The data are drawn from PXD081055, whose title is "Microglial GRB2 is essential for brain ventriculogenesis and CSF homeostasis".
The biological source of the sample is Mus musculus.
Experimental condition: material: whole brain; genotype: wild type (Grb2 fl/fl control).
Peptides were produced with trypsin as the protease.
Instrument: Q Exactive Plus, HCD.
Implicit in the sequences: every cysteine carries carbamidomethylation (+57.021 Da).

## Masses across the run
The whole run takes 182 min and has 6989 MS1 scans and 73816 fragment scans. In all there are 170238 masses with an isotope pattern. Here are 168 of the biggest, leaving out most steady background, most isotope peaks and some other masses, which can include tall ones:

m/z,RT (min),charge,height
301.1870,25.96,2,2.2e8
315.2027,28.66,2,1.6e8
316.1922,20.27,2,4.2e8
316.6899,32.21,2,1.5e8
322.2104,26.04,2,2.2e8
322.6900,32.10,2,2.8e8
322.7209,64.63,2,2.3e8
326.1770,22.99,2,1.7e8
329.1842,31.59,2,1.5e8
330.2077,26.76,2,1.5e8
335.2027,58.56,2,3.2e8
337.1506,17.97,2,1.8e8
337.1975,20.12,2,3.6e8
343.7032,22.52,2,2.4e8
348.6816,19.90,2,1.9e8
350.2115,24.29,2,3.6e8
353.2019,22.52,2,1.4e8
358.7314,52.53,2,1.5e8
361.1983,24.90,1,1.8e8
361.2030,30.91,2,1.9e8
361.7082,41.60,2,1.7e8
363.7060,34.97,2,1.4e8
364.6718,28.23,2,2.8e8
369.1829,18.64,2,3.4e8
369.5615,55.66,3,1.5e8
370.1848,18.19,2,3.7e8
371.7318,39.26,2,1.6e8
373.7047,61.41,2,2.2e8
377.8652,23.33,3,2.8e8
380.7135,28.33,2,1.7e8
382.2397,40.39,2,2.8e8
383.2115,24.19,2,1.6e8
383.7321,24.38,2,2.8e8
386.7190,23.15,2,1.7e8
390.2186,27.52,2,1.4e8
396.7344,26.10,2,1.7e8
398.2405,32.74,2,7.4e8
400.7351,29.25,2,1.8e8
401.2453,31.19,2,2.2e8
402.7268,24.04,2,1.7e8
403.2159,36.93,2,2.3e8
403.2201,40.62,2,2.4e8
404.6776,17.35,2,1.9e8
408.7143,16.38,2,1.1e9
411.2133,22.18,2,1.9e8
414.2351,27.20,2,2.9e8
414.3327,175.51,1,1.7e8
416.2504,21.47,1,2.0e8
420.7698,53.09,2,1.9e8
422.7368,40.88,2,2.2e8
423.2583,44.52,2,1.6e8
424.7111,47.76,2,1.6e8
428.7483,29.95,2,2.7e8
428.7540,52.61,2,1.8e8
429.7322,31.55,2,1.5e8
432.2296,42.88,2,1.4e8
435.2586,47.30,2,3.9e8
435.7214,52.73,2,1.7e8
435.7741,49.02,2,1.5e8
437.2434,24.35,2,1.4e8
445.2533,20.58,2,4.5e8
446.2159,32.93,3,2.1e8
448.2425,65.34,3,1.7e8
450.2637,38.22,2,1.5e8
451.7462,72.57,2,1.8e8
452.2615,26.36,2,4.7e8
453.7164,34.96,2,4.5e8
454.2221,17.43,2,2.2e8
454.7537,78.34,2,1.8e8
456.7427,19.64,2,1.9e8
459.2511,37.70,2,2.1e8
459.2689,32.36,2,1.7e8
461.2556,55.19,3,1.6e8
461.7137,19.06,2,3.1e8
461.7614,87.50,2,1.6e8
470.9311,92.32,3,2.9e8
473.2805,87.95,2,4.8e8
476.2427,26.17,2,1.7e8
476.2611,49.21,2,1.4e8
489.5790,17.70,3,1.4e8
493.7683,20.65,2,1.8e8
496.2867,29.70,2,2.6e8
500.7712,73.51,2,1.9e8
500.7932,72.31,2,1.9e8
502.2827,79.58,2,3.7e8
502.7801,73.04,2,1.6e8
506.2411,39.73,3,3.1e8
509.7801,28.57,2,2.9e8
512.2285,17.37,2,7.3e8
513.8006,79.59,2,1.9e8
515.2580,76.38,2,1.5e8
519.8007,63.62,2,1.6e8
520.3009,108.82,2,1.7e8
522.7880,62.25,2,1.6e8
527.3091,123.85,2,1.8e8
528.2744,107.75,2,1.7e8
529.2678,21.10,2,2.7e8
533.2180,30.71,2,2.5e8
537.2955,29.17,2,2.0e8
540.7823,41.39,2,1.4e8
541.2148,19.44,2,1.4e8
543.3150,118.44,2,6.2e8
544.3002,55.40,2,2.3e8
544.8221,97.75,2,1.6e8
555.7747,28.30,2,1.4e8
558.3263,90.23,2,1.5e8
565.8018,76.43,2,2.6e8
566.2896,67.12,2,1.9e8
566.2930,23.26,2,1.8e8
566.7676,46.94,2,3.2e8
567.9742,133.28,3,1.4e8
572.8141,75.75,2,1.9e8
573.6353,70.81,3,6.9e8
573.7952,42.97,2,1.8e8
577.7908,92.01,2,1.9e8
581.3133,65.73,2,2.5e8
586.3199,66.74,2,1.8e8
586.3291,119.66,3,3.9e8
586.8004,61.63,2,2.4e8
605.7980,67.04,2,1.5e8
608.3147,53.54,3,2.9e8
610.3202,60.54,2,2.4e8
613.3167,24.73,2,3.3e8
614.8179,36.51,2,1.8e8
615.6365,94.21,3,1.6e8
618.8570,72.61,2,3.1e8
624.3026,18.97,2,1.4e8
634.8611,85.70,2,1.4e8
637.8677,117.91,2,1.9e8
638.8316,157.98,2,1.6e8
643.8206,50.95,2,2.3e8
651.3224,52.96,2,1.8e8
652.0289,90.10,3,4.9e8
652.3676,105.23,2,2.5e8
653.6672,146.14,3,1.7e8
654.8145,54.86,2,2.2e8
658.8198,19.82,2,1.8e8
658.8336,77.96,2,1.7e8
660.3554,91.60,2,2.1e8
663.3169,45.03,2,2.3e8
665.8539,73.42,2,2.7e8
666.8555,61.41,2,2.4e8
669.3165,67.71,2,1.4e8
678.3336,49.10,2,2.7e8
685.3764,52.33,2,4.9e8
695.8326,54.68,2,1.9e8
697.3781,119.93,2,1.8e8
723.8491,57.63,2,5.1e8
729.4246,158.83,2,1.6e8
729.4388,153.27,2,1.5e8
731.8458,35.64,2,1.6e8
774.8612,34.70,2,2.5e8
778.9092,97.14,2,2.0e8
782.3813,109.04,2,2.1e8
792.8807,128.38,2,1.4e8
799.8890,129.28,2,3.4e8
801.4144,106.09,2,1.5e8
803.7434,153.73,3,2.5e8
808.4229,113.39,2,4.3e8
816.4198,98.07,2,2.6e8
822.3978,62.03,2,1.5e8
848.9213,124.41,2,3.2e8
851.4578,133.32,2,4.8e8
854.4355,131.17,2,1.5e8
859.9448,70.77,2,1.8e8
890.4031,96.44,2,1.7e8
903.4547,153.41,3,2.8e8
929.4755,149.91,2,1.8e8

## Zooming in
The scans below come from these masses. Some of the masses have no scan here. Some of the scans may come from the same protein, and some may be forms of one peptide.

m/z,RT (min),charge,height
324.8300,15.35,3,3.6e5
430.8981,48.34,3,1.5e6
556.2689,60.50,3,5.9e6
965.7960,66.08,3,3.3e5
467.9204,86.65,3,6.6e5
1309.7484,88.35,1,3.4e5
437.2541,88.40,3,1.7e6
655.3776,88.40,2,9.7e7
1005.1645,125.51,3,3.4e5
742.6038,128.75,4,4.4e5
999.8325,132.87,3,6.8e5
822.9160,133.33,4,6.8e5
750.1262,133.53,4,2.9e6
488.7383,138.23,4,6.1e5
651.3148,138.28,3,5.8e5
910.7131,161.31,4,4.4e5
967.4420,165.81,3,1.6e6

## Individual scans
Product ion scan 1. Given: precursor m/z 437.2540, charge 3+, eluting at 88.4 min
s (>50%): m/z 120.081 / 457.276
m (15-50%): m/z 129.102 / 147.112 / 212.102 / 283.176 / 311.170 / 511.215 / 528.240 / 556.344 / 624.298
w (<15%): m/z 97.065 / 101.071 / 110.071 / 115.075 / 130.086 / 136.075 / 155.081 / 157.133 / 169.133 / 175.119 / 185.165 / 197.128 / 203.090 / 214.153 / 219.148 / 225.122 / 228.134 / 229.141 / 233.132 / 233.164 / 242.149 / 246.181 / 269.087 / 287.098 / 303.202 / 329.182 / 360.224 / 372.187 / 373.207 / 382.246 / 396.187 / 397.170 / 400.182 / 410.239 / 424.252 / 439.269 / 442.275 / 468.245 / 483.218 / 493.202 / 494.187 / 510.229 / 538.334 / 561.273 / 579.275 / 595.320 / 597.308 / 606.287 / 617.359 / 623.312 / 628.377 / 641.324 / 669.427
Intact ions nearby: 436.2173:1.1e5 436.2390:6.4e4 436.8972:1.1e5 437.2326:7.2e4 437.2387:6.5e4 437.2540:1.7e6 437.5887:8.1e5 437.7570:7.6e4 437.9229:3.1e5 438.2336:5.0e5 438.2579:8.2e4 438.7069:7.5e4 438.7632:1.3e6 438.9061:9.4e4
Peak labels:
ion	m/z
y1	147.112
y2	246.181
y3	303.202
y4	360.224
y5	457.276
y5 2+	229.141
y6	556.344
y7	669.427
b2	242.149
b5	528.240
b6	641.324
y1-H2O	129.102
y1-NH3	130.086
b2-NH3	225.122
b4-H2O	396.187
b4-NH3	397.170
b5-H2O	510.229
b5-NH3	511.215
b6-H2O	623.312
b6-NH3	624.298
a1	101.071
a2	214.153
int PG	155.081
int VP-CO	169.133
int VP	197.128
int PGG	212.102
int NL	228.134
int GDN	287.098
int VPGG	311.170
int IGDN	400.182
Peptide: QIGDNLIVPGGVK (high)
Protein: Dihydropyrimidinase-related protein 3 (Dpysl3, Q62188)

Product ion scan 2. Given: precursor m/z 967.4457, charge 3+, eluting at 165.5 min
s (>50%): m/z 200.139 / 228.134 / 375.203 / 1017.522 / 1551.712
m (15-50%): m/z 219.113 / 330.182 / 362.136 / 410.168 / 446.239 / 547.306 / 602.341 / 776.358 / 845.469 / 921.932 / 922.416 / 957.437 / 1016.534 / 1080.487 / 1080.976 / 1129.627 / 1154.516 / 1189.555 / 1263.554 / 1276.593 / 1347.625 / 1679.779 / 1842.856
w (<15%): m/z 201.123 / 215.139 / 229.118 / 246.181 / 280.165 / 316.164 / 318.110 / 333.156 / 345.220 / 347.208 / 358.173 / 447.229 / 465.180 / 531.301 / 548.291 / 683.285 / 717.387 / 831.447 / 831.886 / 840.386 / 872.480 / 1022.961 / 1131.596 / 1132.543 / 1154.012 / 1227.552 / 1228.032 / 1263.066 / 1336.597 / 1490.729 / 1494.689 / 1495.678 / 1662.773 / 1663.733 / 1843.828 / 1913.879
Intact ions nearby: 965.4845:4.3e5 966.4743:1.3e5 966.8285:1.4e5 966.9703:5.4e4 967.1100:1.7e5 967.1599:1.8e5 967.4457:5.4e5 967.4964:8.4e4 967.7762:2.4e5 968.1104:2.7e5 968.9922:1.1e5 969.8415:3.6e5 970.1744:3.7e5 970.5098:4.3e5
Peak labels: -
Peptide: unknown

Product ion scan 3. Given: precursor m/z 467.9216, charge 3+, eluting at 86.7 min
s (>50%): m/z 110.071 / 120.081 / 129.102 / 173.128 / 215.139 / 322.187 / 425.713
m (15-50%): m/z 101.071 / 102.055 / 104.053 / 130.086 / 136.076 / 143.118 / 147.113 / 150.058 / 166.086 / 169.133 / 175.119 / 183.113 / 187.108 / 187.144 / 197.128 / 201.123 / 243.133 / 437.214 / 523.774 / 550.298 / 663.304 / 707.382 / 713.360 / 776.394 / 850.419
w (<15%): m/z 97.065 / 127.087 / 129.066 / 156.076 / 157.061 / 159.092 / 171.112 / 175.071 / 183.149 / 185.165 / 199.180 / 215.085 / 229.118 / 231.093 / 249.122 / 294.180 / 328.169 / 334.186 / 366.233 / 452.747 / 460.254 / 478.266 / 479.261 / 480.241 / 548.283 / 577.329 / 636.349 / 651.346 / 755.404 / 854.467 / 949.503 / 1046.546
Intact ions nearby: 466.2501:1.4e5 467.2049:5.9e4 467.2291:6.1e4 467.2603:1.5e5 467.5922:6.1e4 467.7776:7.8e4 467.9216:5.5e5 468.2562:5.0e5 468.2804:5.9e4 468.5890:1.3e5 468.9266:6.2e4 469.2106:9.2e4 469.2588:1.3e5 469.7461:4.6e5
Peak labels:
ion	m/z
y1	147.113
y2	294.180
y4	479.261
y5	550.298
y6	713.360
y7	850.419
y7 2+	425.713
y9	1046.546
y9 2+	523.774
b2	243.133
y1-H2O	129.102
y1-NH3	130.086
a2	215.139
int AG	129.066
int PV-CO	169.133
int PV	197.128
int PVH	334.186
Imm-Q	101.071
Imm-E	102.055
Imm-H	110.071
Imm-F	120.081
Imm-Y	136.076
Peptide: IEIPVHYAGQFK (high)
Protein: GRB2-associated and regulator of MAPK protein (Garem1, Q3UFT3)

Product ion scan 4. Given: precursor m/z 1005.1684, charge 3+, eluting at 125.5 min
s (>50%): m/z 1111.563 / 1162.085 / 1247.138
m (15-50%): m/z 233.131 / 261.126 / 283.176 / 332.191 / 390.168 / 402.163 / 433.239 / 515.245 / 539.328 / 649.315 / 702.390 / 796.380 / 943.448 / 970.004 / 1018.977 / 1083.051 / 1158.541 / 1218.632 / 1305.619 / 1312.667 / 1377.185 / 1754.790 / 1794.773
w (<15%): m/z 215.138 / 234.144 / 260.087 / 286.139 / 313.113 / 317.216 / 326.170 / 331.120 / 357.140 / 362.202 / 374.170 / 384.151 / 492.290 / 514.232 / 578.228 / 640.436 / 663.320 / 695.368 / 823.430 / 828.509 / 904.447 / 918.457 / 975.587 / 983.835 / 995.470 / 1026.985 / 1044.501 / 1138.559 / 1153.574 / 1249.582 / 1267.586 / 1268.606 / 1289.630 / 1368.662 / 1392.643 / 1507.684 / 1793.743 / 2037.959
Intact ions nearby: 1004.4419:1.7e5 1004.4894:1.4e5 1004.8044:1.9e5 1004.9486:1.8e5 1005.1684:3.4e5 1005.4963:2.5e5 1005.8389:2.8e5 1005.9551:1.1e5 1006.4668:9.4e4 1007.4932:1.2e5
Peak labels:
ion	m/z
y4	492.290
y11	1289.630
y14 2+	823.430
y17 2+	970.004
y19 2+	1083.051
y20 2+	1111.563
y21 2+	1162.085
y22 2+	1218.632
y23 2+	1247.138
y24 2+	1312.667
y25 2+	1377.185
y25 3+	918.457
b2	261.126
b3	390.168
b5	578.228
y21-NH3 2+	1153.574
y25-NH3 2+	1368.662
b3-CH4SO	326.170
b5-CH4SO	514.232
a2	233.131
prec-CH4SO 3+	983.835
int IT	215.138
Peptide: M(ox)LEMGITGPEGHVLSRPEELEAEAVFR (fairly high)
Protein: Dihydropyrimidinase-related protein 3 (Dpysl3, Q62188)

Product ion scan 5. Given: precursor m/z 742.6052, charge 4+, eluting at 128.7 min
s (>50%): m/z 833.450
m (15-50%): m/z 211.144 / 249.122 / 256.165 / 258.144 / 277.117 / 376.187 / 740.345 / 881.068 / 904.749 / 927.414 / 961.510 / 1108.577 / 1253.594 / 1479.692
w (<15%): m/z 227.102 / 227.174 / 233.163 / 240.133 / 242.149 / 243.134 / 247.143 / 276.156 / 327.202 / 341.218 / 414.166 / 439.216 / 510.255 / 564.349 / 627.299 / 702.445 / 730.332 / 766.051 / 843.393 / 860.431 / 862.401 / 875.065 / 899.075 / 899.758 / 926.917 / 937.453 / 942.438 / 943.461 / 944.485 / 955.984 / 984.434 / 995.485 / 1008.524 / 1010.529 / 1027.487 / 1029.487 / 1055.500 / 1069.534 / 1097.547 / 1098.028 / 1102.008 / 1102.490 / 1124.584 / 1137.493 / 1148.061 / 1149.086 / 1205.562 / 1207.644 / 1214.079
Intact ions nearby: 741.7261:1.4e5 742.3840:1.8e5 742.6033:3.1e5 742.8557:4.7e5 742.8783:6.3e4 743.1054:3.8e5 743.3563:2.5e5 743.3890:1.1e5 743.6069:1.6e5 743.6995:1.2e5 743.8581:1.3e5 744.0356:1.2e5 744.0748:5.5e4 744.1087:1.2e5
Peak labels:
ion	m/z
y2	276.156
y3	439.216
y4	510.255
y6	740.345
y9	1027.487
y11	1253.594
y11 2+	627.299
y16 2+	926.917
y17 2+	984.434
y24 3+	881.068
y25 3+	904.749
y26 3+	942.438
b3	256.165
b4	327.202
y2-H2O	258.144
b12-H2O	1097.547
int LAG	242.149
y16 2+ isotope	927.414
Peptide: AALAGGTTMIIDHVVPEPESSLTEAYEK with a calcium ion in place of two protons (+37.947 Da) (unlocalised) (low)
Protein: Dihydropyrimidinase-related protein 3 (Dpysl3, Q62188), if the peptide is right

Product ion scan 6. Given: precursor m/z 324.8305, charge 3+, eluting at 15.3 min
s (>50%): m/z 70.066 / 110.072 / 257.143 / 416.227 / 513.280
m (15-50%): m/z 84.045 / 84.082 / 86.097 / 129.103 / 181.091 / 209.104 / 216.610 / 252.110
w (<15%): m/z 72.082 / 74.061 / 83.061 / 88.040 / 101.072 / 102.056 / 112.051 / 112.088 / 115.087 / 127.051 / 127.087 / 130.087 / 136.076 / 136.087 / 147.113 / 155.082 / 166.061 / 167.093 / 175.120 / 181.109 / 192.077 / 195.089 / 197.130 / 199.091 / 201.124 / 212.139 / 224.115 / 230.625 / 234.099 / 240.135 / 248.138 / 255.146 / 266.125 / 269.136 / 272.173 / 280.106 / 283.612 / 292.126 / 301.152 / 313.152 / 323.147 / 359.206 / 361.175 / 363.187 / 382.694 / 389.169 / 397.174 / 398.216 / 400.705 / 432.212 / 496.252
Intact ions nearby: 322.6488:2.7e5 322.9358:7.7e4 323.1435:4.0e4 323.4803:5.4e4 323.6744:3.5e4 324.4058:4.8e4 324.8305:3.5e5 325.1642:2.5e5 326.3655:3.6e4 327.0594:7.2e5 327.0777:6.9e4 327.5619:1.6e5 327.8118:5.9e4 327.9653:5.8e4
Peak labels:
ion	m/z
y1	175.120
y2	272.173
y3	359.206
y4	416.227
y5	513.280
y5 2+	257.143
y8 2+	382.694
y9 3+	301.152
b2	209.104
b3	266.125
b4	323.147
y2-NH3	255.146
y4-H2O	398.216
y5-NH3	496.252
y5-H2O 2+	248.138
a2	181.109
int PG-CO	127.087
int PG	155.082
int HG-CO	167.093
int HG	195.089
int HGG	252.110
int HGGH	389.169
Imm-P	70.066
Imm-H	110.072
Imm-R-NH3	112.088
Peptide: AHGGHPGSPR (high)
Protein: Proline-rich transmembrane protein 2 (Prrt2, E9PUL5)

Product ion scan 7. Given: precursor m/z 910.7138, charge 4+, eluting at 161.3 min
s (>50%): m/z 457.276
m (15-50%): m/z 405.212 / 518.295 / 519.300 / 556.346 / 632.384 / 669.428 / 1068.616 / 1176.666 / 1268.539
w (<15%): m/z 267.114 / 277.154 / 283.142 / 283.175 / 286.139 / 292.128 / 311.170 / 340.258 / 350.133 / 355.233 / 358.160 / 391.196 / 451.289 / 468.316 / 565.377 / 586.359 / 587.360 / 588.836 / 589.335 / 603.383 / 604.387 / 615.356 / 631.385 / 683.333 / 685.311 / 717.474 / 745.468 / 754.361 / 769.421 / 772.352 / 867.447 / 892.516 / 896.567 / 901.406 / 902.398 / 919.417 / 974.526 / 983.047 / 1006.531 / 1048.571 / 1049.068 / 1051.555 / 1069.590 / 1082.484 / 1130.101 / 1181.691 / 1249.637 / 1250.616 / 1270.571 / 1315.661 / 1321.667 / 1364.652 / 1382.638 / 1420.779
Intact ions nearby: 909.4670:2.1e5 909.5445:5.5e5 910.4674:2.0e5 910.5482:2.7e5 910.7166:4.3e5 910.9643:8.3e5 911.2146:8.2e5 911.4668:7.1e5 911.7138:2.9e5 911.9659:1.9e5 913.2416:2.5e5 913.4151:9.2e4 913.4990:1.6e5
Compared with scan 1, this peptide measures about 2330.09 Da heavier. The peaks in common include scan 1's y5, y6 and y7.
Peak labels:
ion	m/z
y5	457.276
y6	556.346
y7	669.428
y9	896.567
y11	1068.616
y12	1181.691
y19 2+	983.047
y20 2+	1048.571
y21 2+	1130.101
b6	685.311
b7	772.352
b8	919.417
b9	1082.484
b11	1268.539
y19-NH3 2+	974.526
b8-H2O	901.406
b8-NH3	902.398
int DGL	286.139
int VPGG	311.170
int YAD	350.133
y20 2+ isotope	1049.068
Peptide: IVNDDQSFYADIYMEDGLIKQIGDNLIVPGGVK (fairly high)
Protein: Dihydropyrimidinase-related protein 3 (Dpysl3, Q62188)

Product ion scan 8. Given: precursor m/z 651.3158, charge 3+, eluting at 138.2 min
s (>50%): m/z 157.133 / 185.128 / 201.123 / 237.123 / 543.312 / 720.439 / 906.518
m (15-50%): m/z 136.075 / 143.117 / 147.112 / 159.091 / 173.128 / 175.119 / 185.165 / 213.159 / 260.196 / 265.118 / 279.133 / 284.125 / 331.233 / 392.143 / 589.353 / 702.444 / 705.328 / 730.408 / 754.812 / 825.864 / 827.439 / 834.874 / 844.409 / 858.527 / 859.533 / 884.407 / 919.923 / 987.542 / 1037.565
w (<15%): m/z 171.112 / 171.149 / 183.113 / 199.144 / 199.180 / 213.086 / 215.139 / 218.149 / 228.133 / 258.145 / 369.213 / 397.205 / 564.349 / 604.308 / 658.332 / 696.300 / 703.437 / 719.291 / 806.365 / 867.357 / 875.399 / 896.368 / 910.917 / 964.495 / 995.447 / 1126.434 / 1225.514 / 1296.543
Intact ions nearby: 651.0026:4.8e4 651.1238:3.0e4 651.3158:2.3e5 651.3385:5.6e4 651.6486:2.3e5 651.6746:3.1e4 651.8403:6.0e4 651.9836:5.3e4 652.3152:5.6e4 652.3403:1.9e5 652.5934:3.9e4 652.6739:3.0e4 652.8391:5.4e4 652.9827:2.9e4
Peak labels:
ion	m/z
y1	147.112
y2	260.196
y3	331.233
y5	543.312
y6	658.332
y7	844.409
y12 2+	705.328
y14 2+	806.365
y15 2+	834.874
y16 2+	884.407
y17 2+	919.923
b2	185.128
b9	896.368
b10	995.447
y15-H2O 2+	825.864
y16-H2O 2+	875.399
y17-H2O 2+	910.917
a2	157.133
int AVG	228.133
int PDA	284.125
int PDAL	397.205
Imm-W	159.091
Peptide: IAVGSDSDLVIWDPDALK + a calcium ion in place of two protons (+37.947 Da) (site open) (fairly high)
Protein: Dihydropyrimidinase-related protein 3 (Dpysl3, Q62188)

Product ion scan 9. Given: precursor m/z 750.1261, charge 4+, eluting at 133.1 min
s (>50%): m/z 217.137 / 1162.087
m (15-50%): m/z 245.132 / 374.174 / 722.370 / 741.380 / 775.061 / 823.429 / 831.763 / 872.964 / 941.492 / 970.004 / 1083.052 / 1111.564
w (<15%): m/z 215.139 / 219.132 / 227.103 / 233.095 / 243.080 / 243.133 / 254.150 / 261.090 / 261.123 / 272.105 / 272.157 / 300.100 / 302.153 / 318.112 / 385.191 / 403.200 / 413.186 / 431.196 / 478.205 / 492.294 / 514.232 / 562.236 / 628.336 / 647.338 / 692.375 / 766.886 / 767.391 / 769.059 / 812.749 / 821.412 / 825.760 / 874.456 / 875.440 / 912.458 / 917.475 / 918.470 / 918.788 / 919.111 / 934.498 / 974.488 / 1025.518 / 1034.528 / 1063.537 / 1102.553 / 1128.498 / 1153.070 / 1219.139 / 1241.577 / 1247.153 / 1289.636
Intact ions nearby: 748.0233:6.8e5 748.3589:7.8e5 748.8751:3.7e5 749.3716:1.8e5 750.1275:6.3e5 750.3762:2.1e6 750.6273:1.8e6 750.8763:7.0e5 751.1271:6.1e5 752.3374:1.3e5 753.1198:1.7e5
Compared with scan 4, this peptide measures about 16.01 Da lighter. The peaks in common include that scan's y4, y11, y14 2+, y17 2+, y19 2+, y20 2+ and y21 2+.
Peak labels:
ion	m/z
y4	492.294
y6	692.375
y7	821.412
y8	934.498
y9	1063.537
y11	1289.636
y13 2+	766.886
y14 2+	823.429
y15 2+	872.964
y16 2+	941.492
y17 2+	970.004
y18 2+	1034.528
y19 2+	1083.052
y19 3+	722.370
y20 2+	1111.564
y20 3+	741.380
y21 2+	1162.087
y21 3+	775.061
y22 3+	812.749
y23 3+	831.763
y24 3+	875.440
b2	245.132
b3	374.174
b5	562.236
y8-NH3	917.475
y18-H2O 2+	1025.518
y20-H2O 2+	1102.553
y21-H2O 2+	1153.070
a2	217.137
int IT	215.139
int PE	227.103
int EM-CO	233.095
int EM-H2O	243.080
int LE	243.133
int EM	261.090
int EMG-H2O	300.100
int MGI	302.153
int EMG	318.112
int MGIT	403.200
int LEMG	431.196
y13 2+ isotope	767.391
Peptide: MLEMGITGPEGHVLSRPEELEAEAVFR (high)
Protein: Dihydropyrimidinase-related protein 3 (Dpysl3, Q62188)

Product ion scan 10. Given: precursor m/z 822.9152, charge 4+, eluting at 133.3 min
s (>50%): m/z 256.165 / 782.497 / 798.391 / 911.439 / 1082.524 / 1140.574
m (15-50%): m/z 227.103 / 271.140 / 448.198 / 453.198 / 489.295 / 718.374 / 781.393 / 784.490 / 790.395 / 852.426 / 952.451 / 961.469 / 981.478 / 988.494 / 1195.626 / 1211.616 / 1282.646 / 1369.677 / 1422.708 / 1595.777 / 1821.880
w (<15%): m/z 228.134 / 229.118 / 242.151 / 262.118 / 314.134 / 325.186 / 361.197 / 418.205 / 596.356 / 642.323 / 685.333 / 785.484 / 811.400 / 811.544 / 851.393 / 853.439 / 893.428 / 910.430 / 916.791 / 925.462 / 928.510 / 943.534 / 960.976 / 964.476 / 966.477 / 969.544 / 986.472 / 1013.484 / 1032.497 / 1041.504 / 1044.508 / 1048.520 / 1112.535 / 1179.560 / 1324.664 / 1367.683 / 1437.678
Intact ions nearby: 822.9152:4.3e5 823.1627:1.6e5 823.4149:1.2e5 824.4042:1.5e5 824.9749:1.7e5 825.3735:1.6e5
Peak labels:
ion	m/z
y2	361.197
y3	489.295
y5	781.393
y6	852.426
y7	981.478
y8	1082.524
y9	1195.626
y10	1282.646
y11	1369.677
y11 2+	685.333
y13	1595.777
y13 2+	798.391
y15	1821.880
y15 2+	911.439
y16 2+	960.976
b3	256.165
b14	1367.683
y6-NH3 2+	418.205
y16-NH3 2+	952.451
int PE	227.103
int ID	229.118
int LAG	242.151
int PES	314.134
int PEPE	453.198
Peptide: AALAGGTTM(ox)IIDHVVPEPESSLTEAYEKWR selected as M+1 (fairly high)
Protein: Dihydropyrimidinase-related protein 3 (Dpysl3, Q62188)

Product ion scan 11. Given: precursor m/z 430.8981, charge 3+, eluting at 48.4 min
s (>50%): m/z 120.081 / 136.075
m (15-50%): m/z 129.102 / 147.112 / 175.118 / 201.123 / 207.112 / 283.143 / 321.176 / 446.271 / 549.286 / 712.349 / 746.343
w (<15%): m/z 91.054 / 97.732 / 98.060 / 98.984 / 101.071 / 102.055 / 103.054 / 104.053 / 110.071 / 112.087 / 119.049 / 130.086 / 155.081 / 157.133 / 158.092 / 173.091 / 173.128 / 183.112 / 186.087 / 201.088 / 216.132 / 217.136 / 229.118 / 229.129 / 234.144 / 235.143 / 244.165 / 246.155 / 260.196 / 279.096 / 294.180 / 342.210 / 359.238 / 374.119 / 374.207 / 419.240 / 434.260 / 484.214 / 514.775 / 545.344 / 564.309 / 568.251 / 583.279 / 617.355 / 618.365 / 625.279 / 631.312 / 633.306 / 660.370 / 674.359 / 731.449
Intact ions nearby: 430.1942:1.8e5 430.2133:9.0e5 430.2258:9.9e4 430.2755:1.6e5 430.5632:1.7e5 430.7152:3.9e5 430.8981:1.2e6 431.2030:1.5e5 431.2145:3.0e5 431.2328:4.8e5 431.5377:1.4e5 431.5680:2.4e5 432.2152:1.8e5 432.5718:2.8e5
Peak labels:
ion	m/z
y1	175.118
y2	246.155
y3	359.238
y4	446.271
y5	545.344
y6	660.370
y9 2+	514.775
y10 2+	564.309
b3	419.240
b5	631.312
b6	746.343
y1-NH3	158.092
y2-NH3	229.129
y3-NH3	342.210
a2	235.143
int RPDD	484.214
Imm-R-NH3	112.087
Imm-Y	136.075
Peptide: YVRPDDVSLAR (high)
Protein: Importin-4 (Ipo4, Q8VI75)
Likely also present: FYDLSSK (2+), giving y1 147.112, y2 234.144, y3 321.176, y4 434.260, y5 549.286, y6 712.349

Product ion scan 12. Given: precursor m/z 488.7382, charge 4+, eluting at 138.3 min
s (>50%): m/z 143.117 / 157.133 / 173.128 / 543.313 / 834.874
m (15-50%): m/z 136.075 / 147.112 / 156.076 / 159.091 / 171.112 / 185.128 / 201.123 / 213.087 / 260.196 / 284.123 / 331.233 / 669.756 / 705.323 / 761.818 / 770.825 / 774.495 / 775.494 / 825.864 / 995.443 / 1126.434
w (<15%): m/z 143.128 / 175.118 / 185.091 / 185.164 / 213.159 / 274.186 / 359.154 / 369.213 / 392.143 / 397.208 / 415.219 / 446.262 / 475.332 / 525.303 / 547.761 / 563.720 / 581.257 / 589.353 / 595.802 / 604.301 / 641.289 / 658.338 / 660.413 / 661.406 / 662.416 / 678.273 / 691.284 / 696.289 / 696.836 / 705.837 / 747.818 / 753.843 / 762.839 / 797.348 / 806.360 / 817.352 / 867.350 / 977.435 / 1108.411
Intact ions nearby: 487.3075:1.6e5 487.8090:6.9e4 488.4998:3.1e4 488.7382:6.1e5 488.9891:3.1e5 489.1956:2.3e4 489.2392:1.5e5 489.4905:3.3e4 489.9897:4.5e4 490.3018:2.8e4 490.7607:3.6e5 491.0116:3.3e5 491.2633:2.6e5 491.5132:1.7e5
Same neutral mass as scan 8, at another charge and at about the same time. A modification may sit on another residue here, which would move the fragments between the two sites. The peaks in common include scan 8's b2, y1, y2, y3, y5, y12 2+, y14 2+ and y15 2+.
Peak labels:
ion	m/z
y1	147.112
y2	260.196
y3	331.233
y4	446.262
y5	543.313
y6	696.289
y8	995.443
y9 2+	547.761
y10 2+	604.301
y12 2+	705.323
y13 2+	762.839
y14 2+	806.360
y15 2+	834.874
b2	185.128
y5-H2O	525.303
y6-H2O	678.273
y8-H2O	977.435
y13-H2O 2+	753.843
y14-H2O 2+	797.348
y15-H2O 2+	825.864
a2	157.133
int AV-CO	143.117
int AV	171.112
int PD-CO	185.091
int LV-CO	185.164
int PD	213.087
int LV	213.159
int PDA	284.123
int VGSD	359.154
int PDAL	397.208
int SDLV	415.219
Imm-W	159.091
Peptide: IAVGSDSDLVIWDPDALK and a calcium ion in place of two protons (+37.947 Da), position not fixed by the fragments (fairly high)
Protein: Dihydropyrimidinase-related protein 3 (Dpysl3, Q62188)

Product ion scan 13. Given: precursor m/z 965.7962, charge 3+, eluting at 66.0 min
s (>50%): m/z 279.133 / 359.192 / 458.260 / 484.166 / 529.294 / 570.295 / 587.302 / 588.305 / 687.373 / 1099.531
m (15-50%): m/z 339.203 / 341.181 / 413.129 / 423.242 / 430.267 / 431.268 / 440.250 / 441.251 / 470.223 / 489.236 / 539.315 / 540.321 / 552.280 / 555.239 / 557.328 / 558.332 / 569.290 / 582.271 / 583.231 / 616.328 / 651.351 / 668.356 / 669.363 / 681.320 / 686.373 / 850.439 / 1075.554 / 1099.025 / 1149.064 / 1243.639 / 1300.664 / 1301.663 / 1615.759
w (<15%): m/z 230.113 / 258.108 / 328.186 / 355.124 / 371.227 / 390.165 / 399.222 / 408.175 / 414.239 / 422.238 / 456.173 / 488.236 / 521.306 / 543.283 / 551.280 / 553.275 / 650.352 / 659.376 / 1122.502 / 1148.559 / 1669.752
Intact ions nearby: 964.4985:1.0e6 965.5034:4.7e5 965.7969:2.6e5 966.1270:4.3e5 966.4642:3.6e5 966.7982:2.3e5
Peak labels:
ion	m/z
y5	529.294
y6	616.328
y8	850.439
y10	1075.554
y12	1243.639
y13	1300.664
y16	1615.759
y22 2+	1099.025
y23 2+	1148.559
b2	258.108
b3-H2O	355.124
b4-NH3	413.129
b5-NH3	484.166
b6-NH3	583.231
b7-H2O	681.320
a2	230.113
int PLQ	339.203
y22 2+ isotope	1099.531
y23 2+ isotope	1149.064
y13 isotope	1301.663
Peptide: QEN(deam)GAVVPLQAGDGEEGPAPQPHSPPSTK (fairly high)
Protein: Proline-rich transmembrane protein 2 (Prrt2, E9PUL5)

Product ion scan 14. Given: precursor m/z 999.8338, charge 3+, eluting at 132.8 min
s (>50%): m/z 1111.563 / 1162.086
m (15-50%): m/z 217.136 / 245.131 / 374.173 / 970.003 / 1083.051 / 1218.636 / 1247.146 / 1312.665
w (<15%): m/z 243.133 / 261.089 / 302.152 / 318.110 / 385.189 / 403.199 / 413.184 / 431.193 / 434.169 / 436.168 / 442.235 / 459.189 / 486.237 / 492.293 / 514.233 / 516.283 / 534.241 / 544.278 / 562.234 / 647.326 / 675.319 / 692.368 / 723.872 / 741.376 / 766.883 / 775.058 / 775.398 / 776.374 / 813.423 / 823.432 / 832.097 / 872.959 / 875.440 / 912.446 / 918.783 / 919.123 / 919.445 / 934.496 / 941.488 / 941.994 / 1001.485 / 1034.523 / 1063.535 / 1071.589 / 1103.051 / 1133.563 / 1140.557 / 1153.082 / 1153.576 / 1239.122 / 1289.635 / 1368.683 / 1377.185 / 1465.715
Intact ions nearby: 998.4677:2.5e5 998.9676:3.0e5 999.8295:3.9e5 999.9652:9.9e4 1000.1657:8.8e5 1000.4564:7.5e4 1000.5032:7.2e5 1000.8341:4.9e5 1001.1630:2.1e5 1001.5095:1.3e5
The same neutral mass as scan 9, in a different charge state and at about the same time. Recurring here: that scan's y15 2+, y16 2+, y17 2+, y18 2+, y19 2+, y20 2+, y21 2+ and y24 3+.
Peak labels:
ion	m/z
y4	492.293
y6	692.368
y8	934.496
y9	1063.535
y11	1289.635
y13 2+	766.883
y14 2+	823.432
y15 2+	872.959
y16 2+	941.488
y17 2+	970.003
y18 2+	1034.523
y19 2+	1083.051
y20 2+	1111.563
y21 2+	1162.086
y22 2+	1218.636
y23 2+	1247.146
y24 2+	1312.665
y24 3+	875.440
y25 2+	1377.185
b2	245.131
b3	374.173
b5	562.234
b6	675.319
b7	776.374
b14	1465.715
b21 2+	1153.576
y20-NH3 2+	1103.051
y21-H2O 2+	1153.082
y25-NH3 2+	1368.683
a2	217.136
a5	534.241
a6	647.326
int LE	243.133
int EM	261.089
int MGI	302.152
int EMG	318.110
int MGIT	403.199
int LEMG	431.193
y16 2+ isotope	941.994
Peptide: MLEMGITGPEGHVLSRPEELEAEAVFR (high)
Protein: Dihydropyrimidinase-related protein 3 (Dpysl3, Q62188)

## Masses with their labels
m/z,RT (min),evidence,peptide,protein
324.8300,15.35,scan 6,AHGGHPGSPR,Prrt2
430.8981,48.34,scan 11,YVRPDDVSLAR,Ipo4
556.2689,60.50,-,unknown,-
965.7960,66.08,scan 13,QEN(deam)GAVVPLQAGDGEEGPAPQPHSPPSTK,Prrt2
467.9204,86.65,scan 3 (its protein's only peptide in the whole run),IEIPVHYAGQFK,Garem1 (rests on one peptide)
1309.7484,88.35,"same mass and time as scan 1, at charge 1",QIGDNLIVPGGVK,Dpysl3
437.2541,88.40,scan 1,QIGDNLIVPGGVK,Dpysl3
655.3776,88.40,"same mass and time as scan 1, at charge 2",QIGDNLIVPGGVK,Dpysl3
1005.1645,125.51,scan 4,M(ox)LEMGITGPEGHVLSRPEELEAEAVFR,Dpysl3
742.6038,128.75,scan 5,"AALAGGTTMIIDHVVPEPESSLTEAYEK and a calcium ion in place of two protons (+37.947 Da), position not fixed by the fragments (only a guess)","Dpysl3, if the peptide is right"
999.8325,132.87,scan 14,MLEMGITGPEGHVLSRPEELEAEAVFR,Dpysl3
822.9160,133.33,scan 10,AALAGGTTM(ox)IIDHVVPEPESSLTEAYEKWR selected as M+1,Dpysl3
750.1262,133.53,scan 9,MLEMGITGPEGHVLSRPEELEAEAVFR,Dpysl3
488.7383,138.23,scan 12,"IAVGSDSDLVIWDPDALK and a calcium ion in place of two protons (+37.947 Da), position not fixed by the fragments",Dpysl3
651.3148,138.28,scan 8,IAVGSDSDLVIWDPDALK + a calcium ion in place of two protons (+37.947 Da) (site open),Dpysl3
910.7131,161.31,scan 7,IVNDDQSFYADIYMEDGLIKQIGDNLIVPGGVK,Dpysl3
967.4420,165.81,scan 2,unknown,-

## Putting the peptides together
- Scans 1, 4, 7, 8, 9, 10, 12 and 14: 5 peptides of Dihydropyrimidinase-related protein 3 (Dpysl3, Q62188). These scans cover residues 24-56, 95-124, 212-238 and 401-418 of its 570 residues. Scan 5 may belong here too.
- Scans 6 and 13: 2 peptides of Proline-rich transmembrane protein 2 (Prrt2, E9PUL5). These scans cover residues 185-213 and 237-246 of its 346 residues.